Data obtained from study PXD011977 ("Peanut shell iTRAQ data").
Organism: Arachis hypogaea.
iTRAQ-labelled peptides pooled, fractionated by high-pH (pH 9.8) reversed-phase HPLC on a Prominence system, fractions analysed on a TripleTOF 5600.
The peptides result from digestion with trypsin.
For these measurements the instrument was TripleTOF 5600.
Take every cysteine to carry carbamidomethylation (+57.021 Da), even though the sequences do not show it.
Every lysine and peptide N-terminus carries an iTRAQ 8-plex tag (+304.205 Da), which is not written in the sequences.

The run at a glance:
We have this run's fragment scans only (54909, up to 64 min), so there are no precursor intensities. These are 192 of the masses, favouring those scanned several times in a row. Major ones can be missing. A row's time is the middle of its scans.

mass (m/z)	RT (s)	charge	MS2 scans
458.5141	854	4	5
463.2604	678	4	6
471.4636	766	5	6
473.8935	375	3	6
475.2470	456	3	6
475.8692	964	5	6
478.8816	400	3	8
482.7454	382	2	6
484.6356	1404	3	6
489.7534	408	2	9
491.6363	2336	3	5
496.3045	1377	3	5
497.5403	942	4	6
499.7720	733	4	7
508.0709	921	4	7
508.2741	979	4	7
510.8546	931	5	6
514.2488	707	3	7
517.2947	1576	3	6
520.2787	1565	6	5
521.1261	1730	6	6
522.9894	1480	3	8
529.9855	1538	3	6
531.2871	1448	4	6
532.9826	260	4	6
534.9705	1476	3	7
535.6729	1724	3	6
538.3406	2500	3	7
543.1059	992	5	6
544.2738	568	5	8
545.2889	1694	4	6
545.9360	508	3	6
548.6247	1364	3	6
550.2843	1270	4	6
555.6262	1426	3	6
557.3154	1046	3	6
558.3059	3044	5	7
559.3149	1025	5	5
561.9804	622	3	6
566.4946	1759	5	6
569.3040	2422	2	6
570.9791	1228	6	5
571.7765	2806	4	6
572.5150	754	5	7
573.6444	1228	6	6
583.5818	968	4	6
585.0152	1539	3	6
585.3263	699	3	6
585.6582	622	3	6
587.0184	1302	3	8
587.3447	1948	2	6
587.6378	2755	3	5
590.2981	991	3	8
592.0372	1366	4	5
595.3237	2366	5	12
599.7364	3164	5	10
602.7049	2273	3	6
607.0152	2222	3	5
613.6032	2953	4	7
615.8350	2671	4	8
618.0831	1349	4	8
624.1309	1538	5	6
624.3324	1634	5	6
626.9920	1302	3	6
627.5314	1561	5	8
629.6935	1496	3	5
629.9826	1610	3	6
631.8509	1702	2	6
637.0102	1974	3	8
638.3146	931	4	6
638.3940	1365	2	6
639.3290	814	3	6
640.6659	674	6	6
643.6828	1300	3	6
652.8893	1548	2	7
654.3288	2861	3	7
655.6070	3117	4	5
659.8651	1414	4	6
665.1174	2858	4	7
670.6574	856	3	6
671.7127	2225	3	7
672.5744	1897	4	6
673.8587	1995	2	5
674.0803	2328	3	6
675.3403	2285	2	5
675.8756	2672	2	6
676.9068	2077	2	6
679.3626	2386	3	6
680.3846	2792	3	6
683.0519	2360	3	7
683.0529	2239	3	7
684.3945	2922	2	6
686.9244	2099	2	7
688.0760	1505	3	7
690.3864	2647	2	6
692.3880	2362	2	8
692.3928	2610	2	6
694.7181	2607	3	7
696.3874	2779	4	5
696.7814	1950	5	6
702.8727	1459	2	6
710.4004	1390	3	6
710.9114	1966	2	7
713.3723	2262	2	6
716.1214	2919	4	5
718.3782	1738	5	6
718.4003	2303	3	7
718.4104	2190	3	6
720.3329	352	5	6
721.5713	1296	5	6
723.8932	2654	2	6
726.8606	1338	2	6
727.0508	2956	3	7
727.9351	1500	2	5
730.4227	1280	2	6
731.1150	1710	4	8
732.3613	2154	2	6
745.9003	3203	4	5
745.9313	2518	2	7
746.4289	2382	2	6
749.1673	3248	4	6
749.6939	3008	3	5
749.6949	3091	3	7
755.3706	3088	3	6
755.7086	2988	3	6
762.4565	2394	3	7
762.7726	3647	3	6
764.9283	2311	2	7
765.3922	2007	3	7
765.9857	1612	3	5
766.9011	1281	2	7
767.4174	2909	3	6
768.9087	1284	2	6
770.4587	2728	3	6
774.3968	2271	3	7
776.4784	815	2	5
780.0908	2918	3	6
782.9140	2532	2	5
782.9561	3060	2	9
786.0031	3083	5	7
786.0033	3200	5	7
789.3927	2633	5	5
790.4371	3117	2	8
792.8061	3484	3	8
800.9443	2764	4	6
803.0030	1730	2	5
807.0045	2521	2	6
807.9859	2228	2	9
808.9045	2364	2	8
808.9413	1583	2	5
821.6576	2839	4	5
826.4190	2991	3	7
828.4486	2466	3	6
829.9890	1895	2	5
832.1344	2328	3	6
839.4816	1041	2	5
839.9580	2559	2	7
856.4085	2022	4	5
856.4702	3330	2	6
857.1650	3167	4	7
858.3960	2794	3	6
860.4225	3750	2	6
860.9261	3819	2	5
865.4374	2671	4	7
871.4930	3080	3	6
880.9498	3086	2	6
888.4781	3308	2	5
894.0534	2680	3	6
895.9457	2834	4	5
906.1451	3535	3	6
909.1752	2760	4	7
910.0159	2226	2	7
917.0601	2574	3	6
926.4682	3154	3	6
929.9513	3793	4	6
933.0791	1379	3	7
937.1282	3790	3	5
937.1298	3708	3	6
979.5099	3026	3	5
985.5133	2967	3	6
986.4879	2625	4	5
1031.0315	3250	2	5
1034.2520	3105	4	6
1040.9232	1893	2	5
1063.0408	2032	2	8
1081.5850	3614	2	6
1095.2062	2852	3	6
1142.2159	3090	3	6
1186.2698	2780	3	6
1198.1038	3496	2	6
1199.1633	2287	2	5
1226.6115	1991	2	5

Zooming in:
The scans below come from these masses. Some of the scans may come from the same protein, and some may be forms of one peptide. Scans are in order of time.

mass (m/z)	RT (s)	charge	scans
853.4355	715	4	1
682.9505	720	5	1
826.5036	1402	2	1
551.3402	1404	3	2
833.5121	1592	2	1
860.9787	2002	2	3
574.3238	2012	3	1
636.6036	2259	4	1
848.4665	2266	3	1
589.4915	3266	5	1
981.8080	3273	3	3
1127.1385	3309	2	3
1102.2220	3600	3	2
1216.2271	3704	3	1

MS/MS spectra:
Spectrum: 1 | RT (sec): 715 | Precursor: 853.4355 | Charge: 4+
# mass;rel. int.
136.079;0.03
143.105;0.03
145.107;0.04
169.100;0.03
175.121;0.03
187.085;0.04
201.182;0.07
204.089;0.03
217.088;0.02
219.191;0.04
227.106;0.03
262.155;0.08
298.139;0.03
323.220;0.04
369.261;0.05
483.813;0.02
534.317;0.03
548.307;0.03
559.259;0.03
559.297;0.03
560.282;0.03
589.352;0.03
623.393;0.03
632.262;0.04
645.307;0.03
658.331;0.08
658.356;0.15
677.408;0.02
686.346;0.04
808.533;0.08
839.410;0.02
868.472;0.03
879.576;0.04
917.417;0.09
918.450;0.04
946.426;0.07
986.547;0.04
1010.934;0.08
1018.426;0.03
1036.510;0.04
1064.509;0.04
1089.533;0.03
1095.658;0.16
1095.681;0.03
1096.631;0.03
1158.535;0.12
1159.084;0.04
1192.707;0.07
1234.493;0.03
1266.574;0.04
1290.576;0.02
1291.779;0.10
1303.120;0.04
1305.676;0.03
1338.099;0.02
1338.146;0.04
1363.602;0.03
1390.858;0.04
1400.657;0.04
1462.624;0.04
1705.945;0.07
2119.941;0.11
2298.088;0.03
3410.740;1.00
Possible sequences:
  KAASEPVVESEVTADRTDSGDVPAESR, probability 99%
Peak labels: 175.121: y1 +R, 262.155: y2 +S, 658.356: y6, 917.417: y9 +SGD, 645.307: y12(2+) +RTD, 559.259: y16(3+), 946.426: y18(2+) +SE, 2119.941: y20 +VE, 1158.535: y22(2+) +PV, 1266.574: y24(2+) +SE, 369.261: b1(2+) +K, 879.576: b3 +AA, 483.813: b4(2+) +S, 1095.658: b5 +E, 1192.707: b6 +P, 1291.779: b7 +V, 1390.858: b8 +V, 868.472: b11(2+) +ESE, 2298.088: y22-18, 3410.740: p, 298.139: internal PAE

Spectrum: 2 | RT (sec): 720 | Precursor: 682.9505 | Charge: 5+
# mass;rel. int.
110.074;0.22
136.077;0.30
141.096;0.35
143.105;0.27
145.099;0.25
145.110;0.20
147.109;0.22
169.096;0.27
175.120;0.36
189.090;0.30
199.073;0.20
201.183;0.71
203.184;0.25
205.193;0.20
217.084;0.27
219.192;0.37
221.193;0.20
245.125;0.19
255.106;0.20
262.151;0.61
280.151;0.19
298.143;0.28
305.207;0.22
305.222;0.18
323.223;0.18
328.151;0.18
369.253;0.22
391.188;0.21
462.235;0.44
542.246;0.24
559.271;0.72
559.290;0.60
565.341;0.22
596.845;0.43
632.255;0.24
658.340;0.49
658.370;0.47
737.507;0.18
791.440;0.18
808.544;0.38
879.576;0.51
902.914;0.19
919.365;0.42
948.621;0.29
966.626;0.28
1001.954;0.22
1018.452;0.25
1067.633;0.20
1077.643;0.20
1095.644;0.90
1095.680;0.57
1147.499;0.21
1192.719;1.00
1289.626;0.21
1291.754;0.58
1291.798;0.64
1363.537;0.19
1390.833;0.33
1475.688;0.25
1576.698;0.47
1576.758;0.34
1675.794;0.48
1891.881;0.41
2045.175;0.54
The same neutral mass as scan 1, at another charge and at about the same time. The peaks in common include scan 1's b3, b5, b6, b7, b8, y1, y2 and y16(3+).
Possible sequences:
  KAASEPVVESEVTADRTDSGDVPAESR, probability 99%
Peak labels: 175.120: y1 +R, 262.151: y2 +S, 391.188: y3 +E, 462.235: y4 +A, 559.290: y5 +P, 280.151: y5(2+), 658.340: y6 +V, 1289.626: y12, 1475.688: y14 +AD, 1576.698: y15 +T, 1675.794: y16 +V, 559.271: y16(3+), 902.914: y17(2+) +E, 1891.881: y18 +S, 737.507: b1 +K, 369.253: b1(2+), 808.544: b2 +A, 879.576: b3 +A, 966.626: b4 +S, 1095.644: b5 +E, 1192.719: b6 +P, 1291.798: b7 +V, 1390.833: b8 +V, 245.125: y2-17, 1001.954: y19-18(2+), 948.621: b4-18, 1077.643: b5-18, 169.096: internal PA, 199.073: internal SE-18, 217.084: internal SE, 298.143: internal PAE

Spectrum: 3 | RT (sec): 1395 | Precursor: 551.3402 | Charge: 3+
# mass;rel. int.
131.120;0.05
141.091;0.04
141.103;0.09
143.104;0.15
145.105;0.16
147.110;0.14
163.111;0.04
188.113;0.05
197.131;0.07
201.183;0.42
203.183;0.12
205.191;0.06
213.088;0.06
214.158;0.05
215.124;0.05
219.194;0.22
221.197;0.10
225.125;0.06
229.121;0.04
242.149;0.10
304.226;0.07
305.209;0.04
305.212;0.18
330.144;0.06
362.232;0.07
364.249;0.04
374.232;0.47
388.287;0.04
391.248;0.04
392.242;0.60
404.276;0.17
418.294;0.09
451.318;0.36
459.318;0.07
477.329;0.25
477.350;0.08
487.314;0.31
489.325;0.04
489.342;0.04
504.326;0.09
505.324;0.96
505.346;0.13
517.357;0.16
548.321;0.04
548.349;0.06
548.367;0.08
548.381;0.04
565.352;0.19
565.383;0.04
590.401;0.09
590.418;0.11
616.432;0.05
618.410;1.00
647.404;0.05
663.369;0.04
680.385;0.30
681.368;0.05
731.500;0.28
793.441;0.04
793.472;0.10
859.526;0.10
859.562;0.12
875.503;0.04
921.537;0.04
Possible sequences:
  SIILQIDNK, probability 99%
Peak labels: 451.318: y1 +K, 565.352: y2 +N, 680.385: y3 +D, 793.472: y4 +I, 921.537: y5 +Q, 392.242: b1 +S, 505.324: b2 +I, 618.410: b3 +I, 731.500: b4 +L, 859.562: b5 +Q, 663.369: y3-17, 487.314: b2-18, 364.249: a1, 477.329: a2, 590.418: a3, 242.149: internal LQ, 305.212: intact tag

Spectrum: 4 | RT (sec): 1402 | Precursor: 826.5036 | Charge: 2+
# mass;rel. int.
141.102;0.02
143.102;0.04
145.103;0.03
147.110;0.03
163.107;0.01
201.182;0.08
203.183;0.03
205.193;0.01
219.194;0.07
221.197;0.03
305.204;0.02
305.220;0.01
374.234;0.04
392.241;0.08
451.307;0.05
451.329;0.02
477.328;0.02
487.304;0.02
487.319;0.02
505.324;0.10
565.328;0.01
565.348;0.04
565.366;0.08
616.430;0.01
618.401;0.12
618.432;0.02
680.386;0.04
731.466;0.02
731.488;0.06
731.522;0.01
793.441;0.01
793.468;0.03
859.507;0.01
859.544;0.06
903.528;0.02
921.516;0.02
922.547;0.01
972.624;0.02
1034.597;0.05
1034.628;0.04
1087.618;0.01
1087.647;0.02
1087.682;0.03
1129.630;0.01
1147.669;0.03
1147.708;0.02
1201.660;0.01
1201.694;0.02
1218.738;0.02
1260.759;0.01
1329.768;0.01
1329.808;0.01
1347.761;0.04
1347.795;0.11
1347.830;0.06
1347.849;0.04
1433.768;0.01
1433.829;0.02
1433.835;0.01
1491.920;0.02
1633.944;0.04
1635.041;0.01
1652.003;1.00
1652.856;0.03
The same neutral mass as scan 3, at another charge and at about the same time. The peaks in common include that scan's b3, b4, b5, y1, y2, y3, y4 and y5.
Possible sequences:
  SIILQIDNK, probability 99%
Peak labels: 451.307: y1 +K, 565.366: y2 +N, 680.386: y3 +D, 793.468: y4 +I, 921.516: y5 +Q, 1034.628: y6 +L, 1147.708: y7 +I, 1260.759: y8 +I, 392.241: b1 +S, 505.324: b2 +I, 618.401: b3 +I, 731.488: b4 +L, 859.544: b5 +Q, 972.624: b6 +I, 1087.682: b7 +D, 1201.694: b8 +N, 903.528: y5-18, 565.348: y7-18(2+), 487.319: b2-18, 477.328: a2, 1652.003: p

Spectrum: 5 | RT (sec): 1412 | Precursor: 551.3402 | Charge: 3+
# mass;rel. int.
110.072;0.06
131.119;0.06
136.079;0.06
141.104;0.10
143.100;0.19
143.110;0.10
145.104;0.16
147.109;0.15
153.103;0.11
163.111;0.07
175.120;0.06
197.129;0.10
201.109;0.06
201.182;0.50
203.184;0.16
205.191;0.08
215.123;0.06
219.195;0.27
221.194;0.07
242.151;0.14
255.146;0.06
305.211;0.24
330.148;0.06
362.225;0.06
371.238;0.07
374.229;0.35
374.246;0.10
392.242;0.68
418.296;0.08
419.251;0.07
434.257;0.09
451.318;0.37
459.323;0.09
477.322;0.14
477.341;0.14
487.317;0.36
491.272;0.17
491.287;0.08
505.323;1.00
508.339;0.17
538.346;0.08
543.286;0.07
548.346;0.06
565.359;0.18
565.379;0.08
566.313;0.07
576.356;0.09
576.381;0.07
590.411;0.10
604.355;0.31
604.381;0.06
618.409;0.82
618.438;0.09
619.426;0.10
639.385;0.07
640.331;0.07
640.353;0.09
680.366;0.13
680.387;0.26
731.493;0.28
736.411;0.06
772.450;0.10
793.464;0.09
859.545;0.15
Same precursor as scan 3 and at about the same time. Shared peaks include that scan's b2, b3, b4, b5, y1, y2, y3 and y4.
Possible sequences:
  SIILQIDNK, probability 99%
Peak labels: 451.318: y1 +K, 565.359: y2 +N, 680.387: y3 +D, 793.464: y4 +I, 392.242: b1 +S, 505.323: b2 +I, 618.409: b3 +I, 731.493: b4 +L, 859.545: b5 +Q, 487.317: b2-18, 477.341: a2, 590.411: a3, 242.151: internal LQ, 305.211: intact tag

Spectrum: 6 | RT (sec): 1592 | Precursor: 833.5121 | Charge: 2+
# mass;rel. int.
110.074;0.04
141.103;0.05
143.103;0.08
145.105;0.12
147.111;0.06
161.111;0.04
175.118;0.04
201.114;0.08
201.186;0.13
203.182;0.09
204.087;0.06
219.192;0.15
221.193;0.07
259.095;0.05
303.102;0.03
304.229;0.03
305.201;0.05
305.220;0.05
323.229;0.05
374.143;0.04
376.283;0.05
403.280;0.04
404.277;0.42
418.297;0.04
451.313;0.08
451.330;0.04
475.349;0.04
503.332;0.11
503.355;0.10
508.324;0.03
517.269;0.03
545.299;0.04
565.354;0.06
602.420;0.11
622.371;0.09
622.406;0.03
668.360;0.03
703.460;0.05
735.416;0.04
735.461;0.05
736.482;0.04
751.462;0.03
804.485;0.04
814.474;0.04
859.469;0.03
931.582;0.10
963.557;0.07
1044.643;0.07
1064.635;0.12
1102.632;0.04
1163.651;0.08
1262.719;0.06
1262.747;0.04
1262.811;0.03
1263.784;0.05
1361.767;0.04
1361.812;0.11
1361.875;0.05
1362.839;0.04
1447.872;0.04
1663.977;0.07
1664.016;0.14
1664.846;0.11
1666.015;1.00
Possible sequences:
  VVVTEVLGGGK, probability 99%
Peak labels: 451.313: y1 +K, 565.354: y3 +GG, 622.371: y4 +G, 735.461: y5 +L, 963.557: y7 +EV, 1064.635: y8 +T, 1262.747: y10 +VV, 404.277: b1 +V, 503.355: b2 +V, 602.420: b3 +V, 703.460: b4 +T, 931.582: b6 +EV, 1044.643: b7 +L, 814.474: b5-18, 376.283: a1, 475.349: a2, 1666.015: p

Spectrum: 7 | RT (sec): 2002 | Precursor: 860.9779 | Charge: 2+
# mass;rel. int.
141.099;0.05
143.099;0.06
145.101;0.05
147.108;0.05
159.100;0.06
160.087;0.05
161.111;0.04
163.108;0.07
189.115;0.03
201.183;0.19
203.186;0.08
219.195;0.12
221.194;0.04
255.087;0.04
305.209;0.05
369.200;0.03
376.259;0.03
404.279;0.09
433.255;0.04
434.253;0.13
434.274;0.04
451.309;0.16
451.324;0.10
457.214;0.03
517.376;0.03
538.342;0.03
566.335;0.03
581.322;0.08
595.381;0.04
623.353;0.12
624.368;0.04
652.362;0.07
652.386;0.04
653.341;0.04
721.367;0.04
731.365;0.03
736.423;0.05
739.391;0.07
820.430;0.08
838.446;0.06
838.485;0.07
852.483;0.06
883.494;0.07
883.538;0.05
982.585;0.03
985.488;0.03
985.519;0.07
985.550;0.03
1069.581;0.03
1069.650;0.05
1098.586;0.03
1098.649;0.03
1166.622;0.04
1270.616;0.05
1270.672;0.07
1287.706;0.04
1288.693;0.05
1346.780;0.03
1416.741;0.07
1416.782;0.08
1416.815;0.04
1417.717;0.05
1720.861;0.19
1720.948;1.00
Possible sequences:
  EFASVFLGDK, probability 99%
Peak labels: 451.324: y1 +K, 566.335: y2 +D, 982.585: y6, 1287.706: y9 +FAS, 434.253: b1 +E, 581.322: b2 +F, 652.362: b3 +A, 739.391: b4 +S, 838.446: b5 +V, 985.519: b6 +F, 1270.672: b9 +LGD, 433.255: y5-18(2+), 624.368: a3, 852.483: p-17(2+), 305.209: intact tag

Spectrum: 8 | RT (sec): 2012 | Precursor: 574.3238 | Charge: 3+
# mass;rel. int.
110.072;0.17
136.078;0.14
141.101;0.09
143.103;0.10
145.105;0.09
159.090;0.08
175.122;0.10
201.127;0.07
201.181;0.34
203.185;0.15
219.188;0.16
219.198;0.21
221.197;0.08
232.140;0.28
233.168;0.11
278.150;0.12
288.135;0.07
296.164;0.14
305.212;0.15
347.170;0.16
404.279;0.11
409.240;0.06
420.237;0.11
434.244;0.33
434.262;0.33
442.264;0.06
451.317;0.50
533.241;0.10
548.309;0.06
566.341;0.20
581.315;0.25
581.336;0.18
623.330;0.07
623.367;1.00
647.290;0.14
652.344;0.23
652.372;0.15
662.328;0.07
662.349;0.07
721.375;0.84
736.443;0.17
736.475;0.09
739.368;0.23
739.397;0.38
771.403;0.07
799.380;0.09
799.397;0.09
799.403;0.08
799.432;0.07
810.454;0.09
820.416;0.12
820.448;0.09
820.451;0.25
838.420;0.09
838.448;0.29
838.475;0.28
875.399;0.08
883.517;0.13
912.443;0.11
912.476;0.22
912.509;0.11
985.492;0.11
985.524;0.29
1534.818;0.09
The same neutral mass as scan 7, in a different charge state and at about the same time. The peaks in common include scan 7's b1, b2, b3, b4, b5, b6, y1 and y2.
Possible sequences:
  EFASVFLGDK, probability 99%
Peak labels: 451.317: y1 +K, 566.341: y2 +D, 623.367: y3 +G, 736.443: y4 +L, 883.517: y5 +F, 442.264: y5(2+), 434.262: b1 +E, 581.315: b2 +F, 652.372: b3 +A, 739.397: b4 +S, 838.448: b5 +V, 985.524: b6 +F, 721.375: b4-18, 820.451: b5-18, 305.212: intact tag

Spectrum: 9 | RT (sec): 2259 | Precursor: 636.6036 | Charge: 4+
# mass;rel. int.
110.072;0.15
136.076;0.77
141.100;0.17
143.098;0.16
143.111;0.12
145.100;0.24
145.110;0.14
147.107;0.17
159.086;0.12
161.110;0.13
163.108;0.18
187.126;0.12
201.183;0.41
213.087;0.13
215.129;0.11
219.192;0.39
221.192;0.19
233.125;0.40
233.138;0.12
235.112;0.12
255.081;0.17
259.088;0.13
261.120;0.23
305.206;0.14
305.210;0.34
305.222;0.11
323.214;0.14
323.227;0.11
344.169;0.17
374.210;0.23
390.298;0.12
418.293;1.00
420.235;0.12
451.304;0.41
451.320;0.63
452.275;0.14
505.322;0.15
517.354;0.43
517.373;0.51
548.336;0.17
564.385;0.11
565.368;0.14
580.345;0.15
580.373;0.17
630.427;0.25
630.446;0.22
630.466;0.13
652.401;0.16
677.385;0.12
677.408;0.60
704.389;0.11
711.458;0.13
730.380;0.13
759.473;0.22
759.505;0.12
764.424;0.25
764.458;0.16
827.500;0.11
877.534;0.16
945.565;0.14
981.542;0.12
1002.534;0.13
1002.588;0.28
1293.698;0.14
Possible sequences:
  IVLEADGYQPYLISPEK, probability 99%
Peak labels: 451.320: y1 +K, 677.408: y3 +PE, 764.458: y4 +S, 877.534: y5 +I, 418.293: b1 +I, 517.373: b2 +V, 630.446: b3 +L, 759.505: b4 +E, 945.565: b6 +AD, 1002.588: b7 +G, 1293.698: b9 +YQ, 374.210: y4-17(2+), 390.298: a1, 136.076: Imm-Y

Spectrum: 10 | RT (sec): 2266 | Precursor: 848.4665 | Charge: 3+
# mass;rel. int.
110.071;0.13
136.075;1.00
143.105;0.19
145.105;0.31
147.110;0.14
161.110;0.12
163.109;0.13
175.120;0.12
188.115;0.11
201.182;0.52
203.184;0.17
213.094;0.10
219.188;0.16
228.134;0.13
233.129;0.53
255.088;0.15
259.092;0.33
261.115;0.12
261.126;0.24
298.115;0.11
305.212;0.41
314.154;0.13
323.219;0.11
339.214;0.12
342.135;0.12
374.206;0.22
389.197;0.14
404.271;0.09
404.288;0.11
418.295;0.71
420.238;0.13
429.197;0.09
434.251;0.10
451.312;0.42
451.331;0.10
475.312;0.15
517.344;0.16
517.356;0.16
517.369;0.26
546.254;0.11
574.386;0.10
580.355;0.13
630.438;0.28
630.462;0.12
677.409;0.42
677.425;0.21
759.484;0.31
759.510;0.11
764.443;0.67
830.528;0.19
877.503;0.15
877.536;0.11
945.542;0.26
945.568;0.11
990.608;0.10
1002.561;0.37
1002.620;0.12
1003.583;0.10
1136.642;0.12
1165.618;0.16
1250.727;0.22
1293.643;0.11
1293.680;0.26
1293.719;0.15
Same neutral mass as scan 9, at another charge and at about the same time. Shared peaks include scan 9's b2, b3, b6, b9, y1, y3, y4 and y5.
Possible sequences:
  IVLEADGYQPYLISPEK, probability 99%
Peak labels: 451.312: y1 +K, 580.355: y2 +E, 677.409: y3 +P, 339.214: y3(2+), 764.443: y4 +S, 877.536: y5 +I, 990.608: y6 +L, 1250.727: y8 +PY, 418.295: b1 +I, 517.369: b2 +V, 630.438: b3 +L, 759.484: b4 +E, 830.528: b5 +A, 945.568: b6 +D, 1002.561: b7 +G, 1165.618: b8 +Y, 1293.680: b9 +Q, 374.206: y4-17(2+), 1136.642: y7-17, 429.197: internal LEAD, 136.075: Imm-Y, 305.212: intact tag

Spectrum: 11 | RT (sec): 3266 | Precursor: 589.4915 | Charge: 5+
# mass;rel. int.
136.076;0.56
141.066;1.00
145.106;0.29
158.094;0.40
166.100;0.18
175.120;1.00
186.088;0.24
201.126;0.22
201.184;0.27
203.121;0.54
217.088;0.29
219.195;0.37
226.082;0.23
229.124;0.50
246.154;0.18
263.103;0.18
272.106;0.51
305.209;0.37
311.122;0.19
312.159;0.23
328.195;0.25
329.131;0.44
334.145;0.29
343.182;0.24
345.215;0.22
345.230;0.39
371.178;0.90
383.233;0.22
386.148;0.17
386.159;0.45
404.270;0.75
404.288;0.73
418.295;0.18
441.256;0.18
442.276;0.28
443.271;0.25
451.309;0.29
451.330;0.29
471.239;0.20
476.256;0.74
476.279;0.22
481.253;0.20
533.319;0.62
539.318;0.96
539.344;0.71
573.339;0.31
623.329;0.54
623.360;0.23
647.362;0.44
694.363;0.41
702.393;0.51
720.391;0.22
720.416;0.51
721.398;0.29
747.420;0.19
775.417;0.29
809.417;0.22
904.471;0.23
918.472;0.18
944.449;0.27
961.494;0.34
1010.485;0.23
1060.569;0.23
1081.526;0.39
Possible sequences:
  VENQEGVANFDEILANSDAFMVAR, probability 99%
Peak labels: 175.120: y1 +R, 246.154: y2 +A, 345.230: y3 +V, 476.256: y4 +M, 623.329: y5 +F, 694.363: y6 +A, 1010.485: y9 +NSD, 1081.526: y10 +A, 404.288: b1 +V, 533.319: b2 +E, 647.362: b3 +N, 775.417: b4 +Q, 904.471: b5 +E, 961.494: b6 +G, 1060.569: b7 +V, 158.094: y1-17, 328.195: y3-17, 944.449: b6-17

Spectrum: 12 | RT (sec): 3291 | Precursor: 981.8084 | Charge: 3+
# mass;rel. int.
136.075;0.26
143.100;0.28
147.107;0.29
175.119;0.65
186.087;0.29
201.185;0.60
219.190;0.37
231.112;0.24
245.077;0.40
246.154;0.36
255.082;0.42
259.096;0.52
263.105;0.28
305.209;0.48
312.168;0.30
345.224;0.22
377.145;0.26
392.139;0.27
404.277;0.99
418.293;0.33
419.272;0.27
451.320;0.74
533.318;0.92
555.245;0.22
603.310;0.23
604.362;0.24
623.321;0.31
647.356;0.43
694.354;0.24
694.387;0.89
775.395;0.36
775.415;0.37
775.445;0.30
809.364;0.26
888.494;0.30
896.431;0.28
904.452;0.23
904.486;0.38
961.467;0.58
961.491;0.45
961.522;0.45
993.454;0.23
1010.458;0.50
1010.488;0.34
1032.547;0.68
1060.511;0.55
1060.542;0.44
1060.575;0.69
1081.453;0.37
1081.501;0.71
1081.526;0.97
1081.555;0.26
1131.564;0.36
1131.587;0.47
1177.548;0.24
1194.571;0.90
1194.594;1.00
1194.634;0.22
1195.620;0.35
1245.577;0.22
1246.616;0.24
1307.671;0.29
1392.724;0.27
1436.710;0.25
The same neutral mass as scan 11, in a different charge state and at about the same time. The peaks in common include scan 11's b4, b5, b6, y1, y2, y3, y5 and y6.
Possible sequences:
  VENQEGVANFDEILANSDAFMVAR, probability 99%
Peak labels: 175.119: y1 +R, 246.154: y2 +A, 345.224: y3 +V, 623.321: y5 +FM, 312.168: y5(2+), 694.354: y6 +A, 896.431: y8 +SD, 1010.458: y9 +N, 1081.501: y10 +A, 1194.594: y11 +L, 1307.671: y12 +I, 1436.710: y13 +E, 404.277: b1 +V, 533.318: b2 +E, 647.356: b3 +N, 775.415: b4 +Q, 904.452: b5 +E, 961.491: b6 +G, 1060.542: b7 +V, 1131.587: b8 +A, 1392.724: b10 +NF, 993.454: y9-17, 1177.548: y11-17, 377.145: internal NFD, 392.139: internal FDE, 305.209: intact tag

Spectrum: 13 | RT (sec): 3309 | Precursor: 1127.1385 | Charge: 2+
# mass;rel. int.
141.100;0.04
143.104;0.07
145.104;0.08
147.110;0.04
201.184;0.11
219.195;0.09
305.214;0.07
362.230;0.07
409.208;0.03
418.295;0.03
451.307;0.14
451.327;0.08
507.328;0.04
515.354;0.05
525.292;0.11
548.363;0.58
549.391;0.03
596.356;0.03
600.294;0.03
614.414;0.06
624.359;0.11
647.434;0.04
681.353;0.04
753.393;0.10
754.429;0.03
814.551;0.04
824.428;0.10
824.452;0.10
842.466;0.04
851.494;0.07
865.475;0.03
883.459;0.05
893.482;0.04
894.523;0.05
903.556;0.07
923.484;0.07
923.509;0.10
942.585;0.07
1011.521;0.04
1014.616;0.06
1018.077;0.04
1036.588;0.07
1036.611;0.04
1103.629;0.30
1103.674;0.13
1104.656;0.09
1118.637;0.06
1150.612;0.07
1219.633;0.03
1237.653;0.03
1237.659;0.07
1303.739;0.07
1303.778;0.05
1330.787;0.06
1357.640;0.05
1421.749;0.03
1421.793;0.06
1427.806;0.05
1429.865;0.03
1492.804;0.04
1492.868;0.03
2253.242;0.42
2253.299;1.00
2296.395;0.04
Possible sequences:
  GYVEAVLNSLAANVPK, probability 99%
Peak labels: 451.307: y1 +K, 548.363: y2 +P, 647.434: y3 +V, 903.556: y6 +AAN, 1103.674: y8 +SL, 1330.787: y10 +LN, 1429.865: y11 +V, 362.230: b1 +G, 525.292: b2 +Y, 624.359: b3 +V, 753.393: b4 +E, 824.452: b5 +A, 923.509: b6 +V, 1036.588: b7 +L, 1150.612: b8 +N, 1237.659: b9 +S, 1421.793: b11 +LA, 1492.804: b12 +A, 1219.633: b9-18, 596.356: a3, 1118.637: p-17(2+), 2253.299: p

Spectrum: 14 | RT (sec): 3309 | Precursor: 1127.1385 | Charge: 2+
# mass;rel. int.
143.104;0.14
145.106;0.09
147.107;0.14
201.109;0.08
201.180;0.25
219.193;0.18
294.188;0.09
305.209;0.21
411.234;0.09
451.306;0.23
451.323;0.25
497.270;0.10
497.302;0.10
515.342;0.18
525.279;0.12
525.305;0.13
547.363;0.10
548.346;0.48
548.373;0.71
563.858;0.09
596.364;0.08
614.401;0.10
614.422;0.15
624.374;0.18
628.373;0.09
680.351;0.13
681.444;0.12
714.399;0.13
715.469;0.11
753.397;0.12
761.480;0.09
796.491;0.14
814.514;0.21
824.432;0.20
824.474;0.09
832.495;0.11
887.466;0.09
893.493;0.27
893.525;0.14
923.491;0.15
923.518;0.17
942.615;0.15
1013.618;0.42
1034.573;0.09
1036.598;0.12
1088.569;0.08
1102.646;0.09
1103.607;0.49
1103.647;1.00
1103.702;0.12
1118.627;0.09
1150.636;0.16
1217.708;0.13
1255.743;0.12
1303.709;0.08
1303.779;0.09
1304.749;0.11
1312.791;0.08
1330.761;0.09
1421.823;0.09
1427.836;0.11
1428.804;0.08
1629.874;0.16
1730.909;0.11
Same precursor as scan 13 and at about the same time. Shared peaks include that scan's b2, b4, b5, b6, b7, b8 and y2.
Possible sequences:
  GYVEAVLNSLAANVPK, probability 99%
Peak labels: 451.323: y1 +K, 548.373: y2 +P, 761.480: y4 +NV, 1217.708: y9, 525.305: b2 +GY, 624.374: b3 +V, 753.397: b4 +E, 824.432: b5 +A, 923.518: b6 +V, 1036.598: b7 +L, 1150.636: b8 +N, 1312.791: y10-18, 497.302: a2, 596.364: a3, 1118.627: p-17(2+)

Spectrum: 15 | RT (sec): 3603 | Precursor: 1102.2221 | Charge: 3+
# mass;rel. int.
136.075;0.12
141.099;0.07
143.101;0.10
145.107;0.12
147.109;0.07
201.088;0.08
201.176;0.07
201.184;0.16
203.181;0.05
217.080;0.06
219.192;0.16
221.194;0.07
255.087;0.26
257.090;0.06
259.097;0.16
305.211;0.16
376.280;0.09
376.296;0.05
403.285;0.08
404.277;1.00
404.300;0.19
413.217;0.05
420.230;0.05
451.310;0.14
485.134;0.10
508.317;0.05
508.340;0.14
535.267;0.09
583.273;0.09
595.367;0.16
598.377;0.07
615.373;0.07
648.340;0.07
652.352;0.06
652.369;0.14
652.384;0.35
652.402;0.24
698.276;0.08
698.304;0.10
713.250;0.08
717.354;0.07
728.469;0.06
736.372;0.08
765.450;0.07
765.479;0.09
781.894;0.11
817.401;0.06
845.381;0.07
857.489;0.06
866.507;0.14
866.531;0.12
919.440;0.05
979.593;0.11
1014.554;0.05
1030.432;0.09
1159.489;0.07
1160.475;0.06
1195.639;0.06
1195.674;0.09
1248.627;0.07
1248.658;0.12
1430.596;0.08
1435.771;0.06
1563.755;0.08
Possible sequences:
  VPNLEEDFGQEAAEYLSELTLGSGK, probability 99%
Peak labels: 451.310: y1 +K, 508.340: y2 +G, 595.367: y3 +S, 652.402: y4 +G, 765.479: y5 +L, 866.531: y6 +T, 979.593: y7 +L, 1195.674: y9 +SE, 404.277: b1 +V, 615.373: b3 +PN, 728.469: b4 +L, 857.489: b5 +E, 1248.627: b8 +EDF, 376.280: a1, 136.075: Imm-Y, 305.211: intact tag

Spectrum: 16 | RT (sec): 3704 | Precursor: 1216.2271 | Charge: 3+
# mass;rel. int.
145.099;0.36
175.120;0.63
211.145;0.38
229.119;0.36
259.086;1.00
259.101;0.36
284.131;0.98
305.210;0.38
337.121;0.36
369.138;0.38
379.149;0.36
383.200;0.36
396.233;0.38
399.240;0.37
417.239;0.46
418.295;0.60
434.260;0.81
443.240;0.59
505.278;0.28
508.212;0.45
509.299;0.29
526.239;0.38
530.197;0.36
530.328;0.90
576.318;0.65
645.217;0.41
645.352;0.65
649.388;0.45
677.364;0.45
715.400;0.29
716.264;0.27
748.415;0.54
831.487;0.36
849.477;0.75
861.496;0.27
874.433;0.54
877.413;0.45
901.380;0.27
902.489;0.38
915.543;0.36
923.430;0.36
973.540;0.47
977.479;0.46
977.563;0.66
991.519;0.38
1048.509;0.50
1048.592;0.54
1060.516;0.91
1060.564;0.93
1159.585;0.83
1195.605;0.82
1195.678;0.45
Possible sequences:
  EAATATAGAFPADMDDAYDWLVSVNDDILER, probability 90%
Peak labels: 175.120: y1 +R, 417.239: y3 +LE, 530.328: y4 +I, 645.352: y5 +D, 874.433: y7 +ND, 1060.516: y9 +SV, 1159.585: y10 +V, 434.260: b1 +E, 576.318: b3 +AA, 748.415: b5 +TA, 849.477: b6 +T, 1195.605: b10, 399.240: y3-18, 902.489: b7-18, 645.217: internal PADMDD, 305.210: intact tag

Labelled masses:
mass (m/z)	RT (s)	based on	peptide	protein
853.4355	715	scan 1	KAASEPVVESEVTADRTDSGDVPAESR	Ribonuclease (A0A444ZY78)
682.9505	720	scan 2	KAASEPVVESEVTADRTDSGDVPAESR	Ribonuclease (A0A444ZY78)
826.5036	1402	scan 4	SIILQIDNK	dynamin GTPase (A0A445AYL0)
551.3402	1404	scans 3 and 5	SIILQIDNK	dynamin GTPase (A0A445AYL0)
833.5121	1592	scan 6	VVVTEVLGGGK	Ribonuclease (A0A444ZY78)
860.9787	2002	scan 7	EFASVFLGDK	Ribonuclease (A0A444ZY78)
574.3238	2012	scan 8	EFASVFLGDK	Ribonuclease (A0A444ZY78)
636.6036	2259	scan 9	IVLEADGYQPYLISPEK	dynamin GTPase (A0A445AYL0)
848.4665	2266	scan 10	IVLEADGYQPYLISPEK	dynamin GTPase (A0A445AYL0)
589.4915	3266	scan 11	VENQEGVANFDEILANSDAFMVAR	Pyruvate kinase (A0A445DHF2)
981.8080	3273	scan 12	VENQEGVANFDEILANSDAFMVAR	Pyruvate kinase (A0A445DHF2)
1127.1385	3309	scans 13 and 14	GYVEAVLNSLAANVPK	dynamin GTPase (A0A445AYL0)
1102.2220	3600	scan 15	VPNLEEDFGQEAAEYLSELTLGSGK	Ribonuclease (A0A444ZY78)
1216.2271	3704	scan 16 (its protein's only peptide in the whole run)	EAATATAGAFPADMDDAYDWLVSVNDDILER	HRDC domain-containing protein (A0A445B1N3) (rests on one peptide)

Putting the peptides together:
- Scans 1, 2, 6, 7, 8 and 15: 4 peptides of Ribonuclease (Ahy_B03g063846, A0A444ZY78). These scans cover residues 91-100, 224-250, 731-741 and 853-877 of its 983 residues.
- Scans 3, 4, 5, 9, 10, 13 and 14: 3 peptides of dynamin GTPase (Ahy_B01g056286, A0A445AYL0). These scans cover residues 90-98, 394-410 and 741-756 of its 914 residues.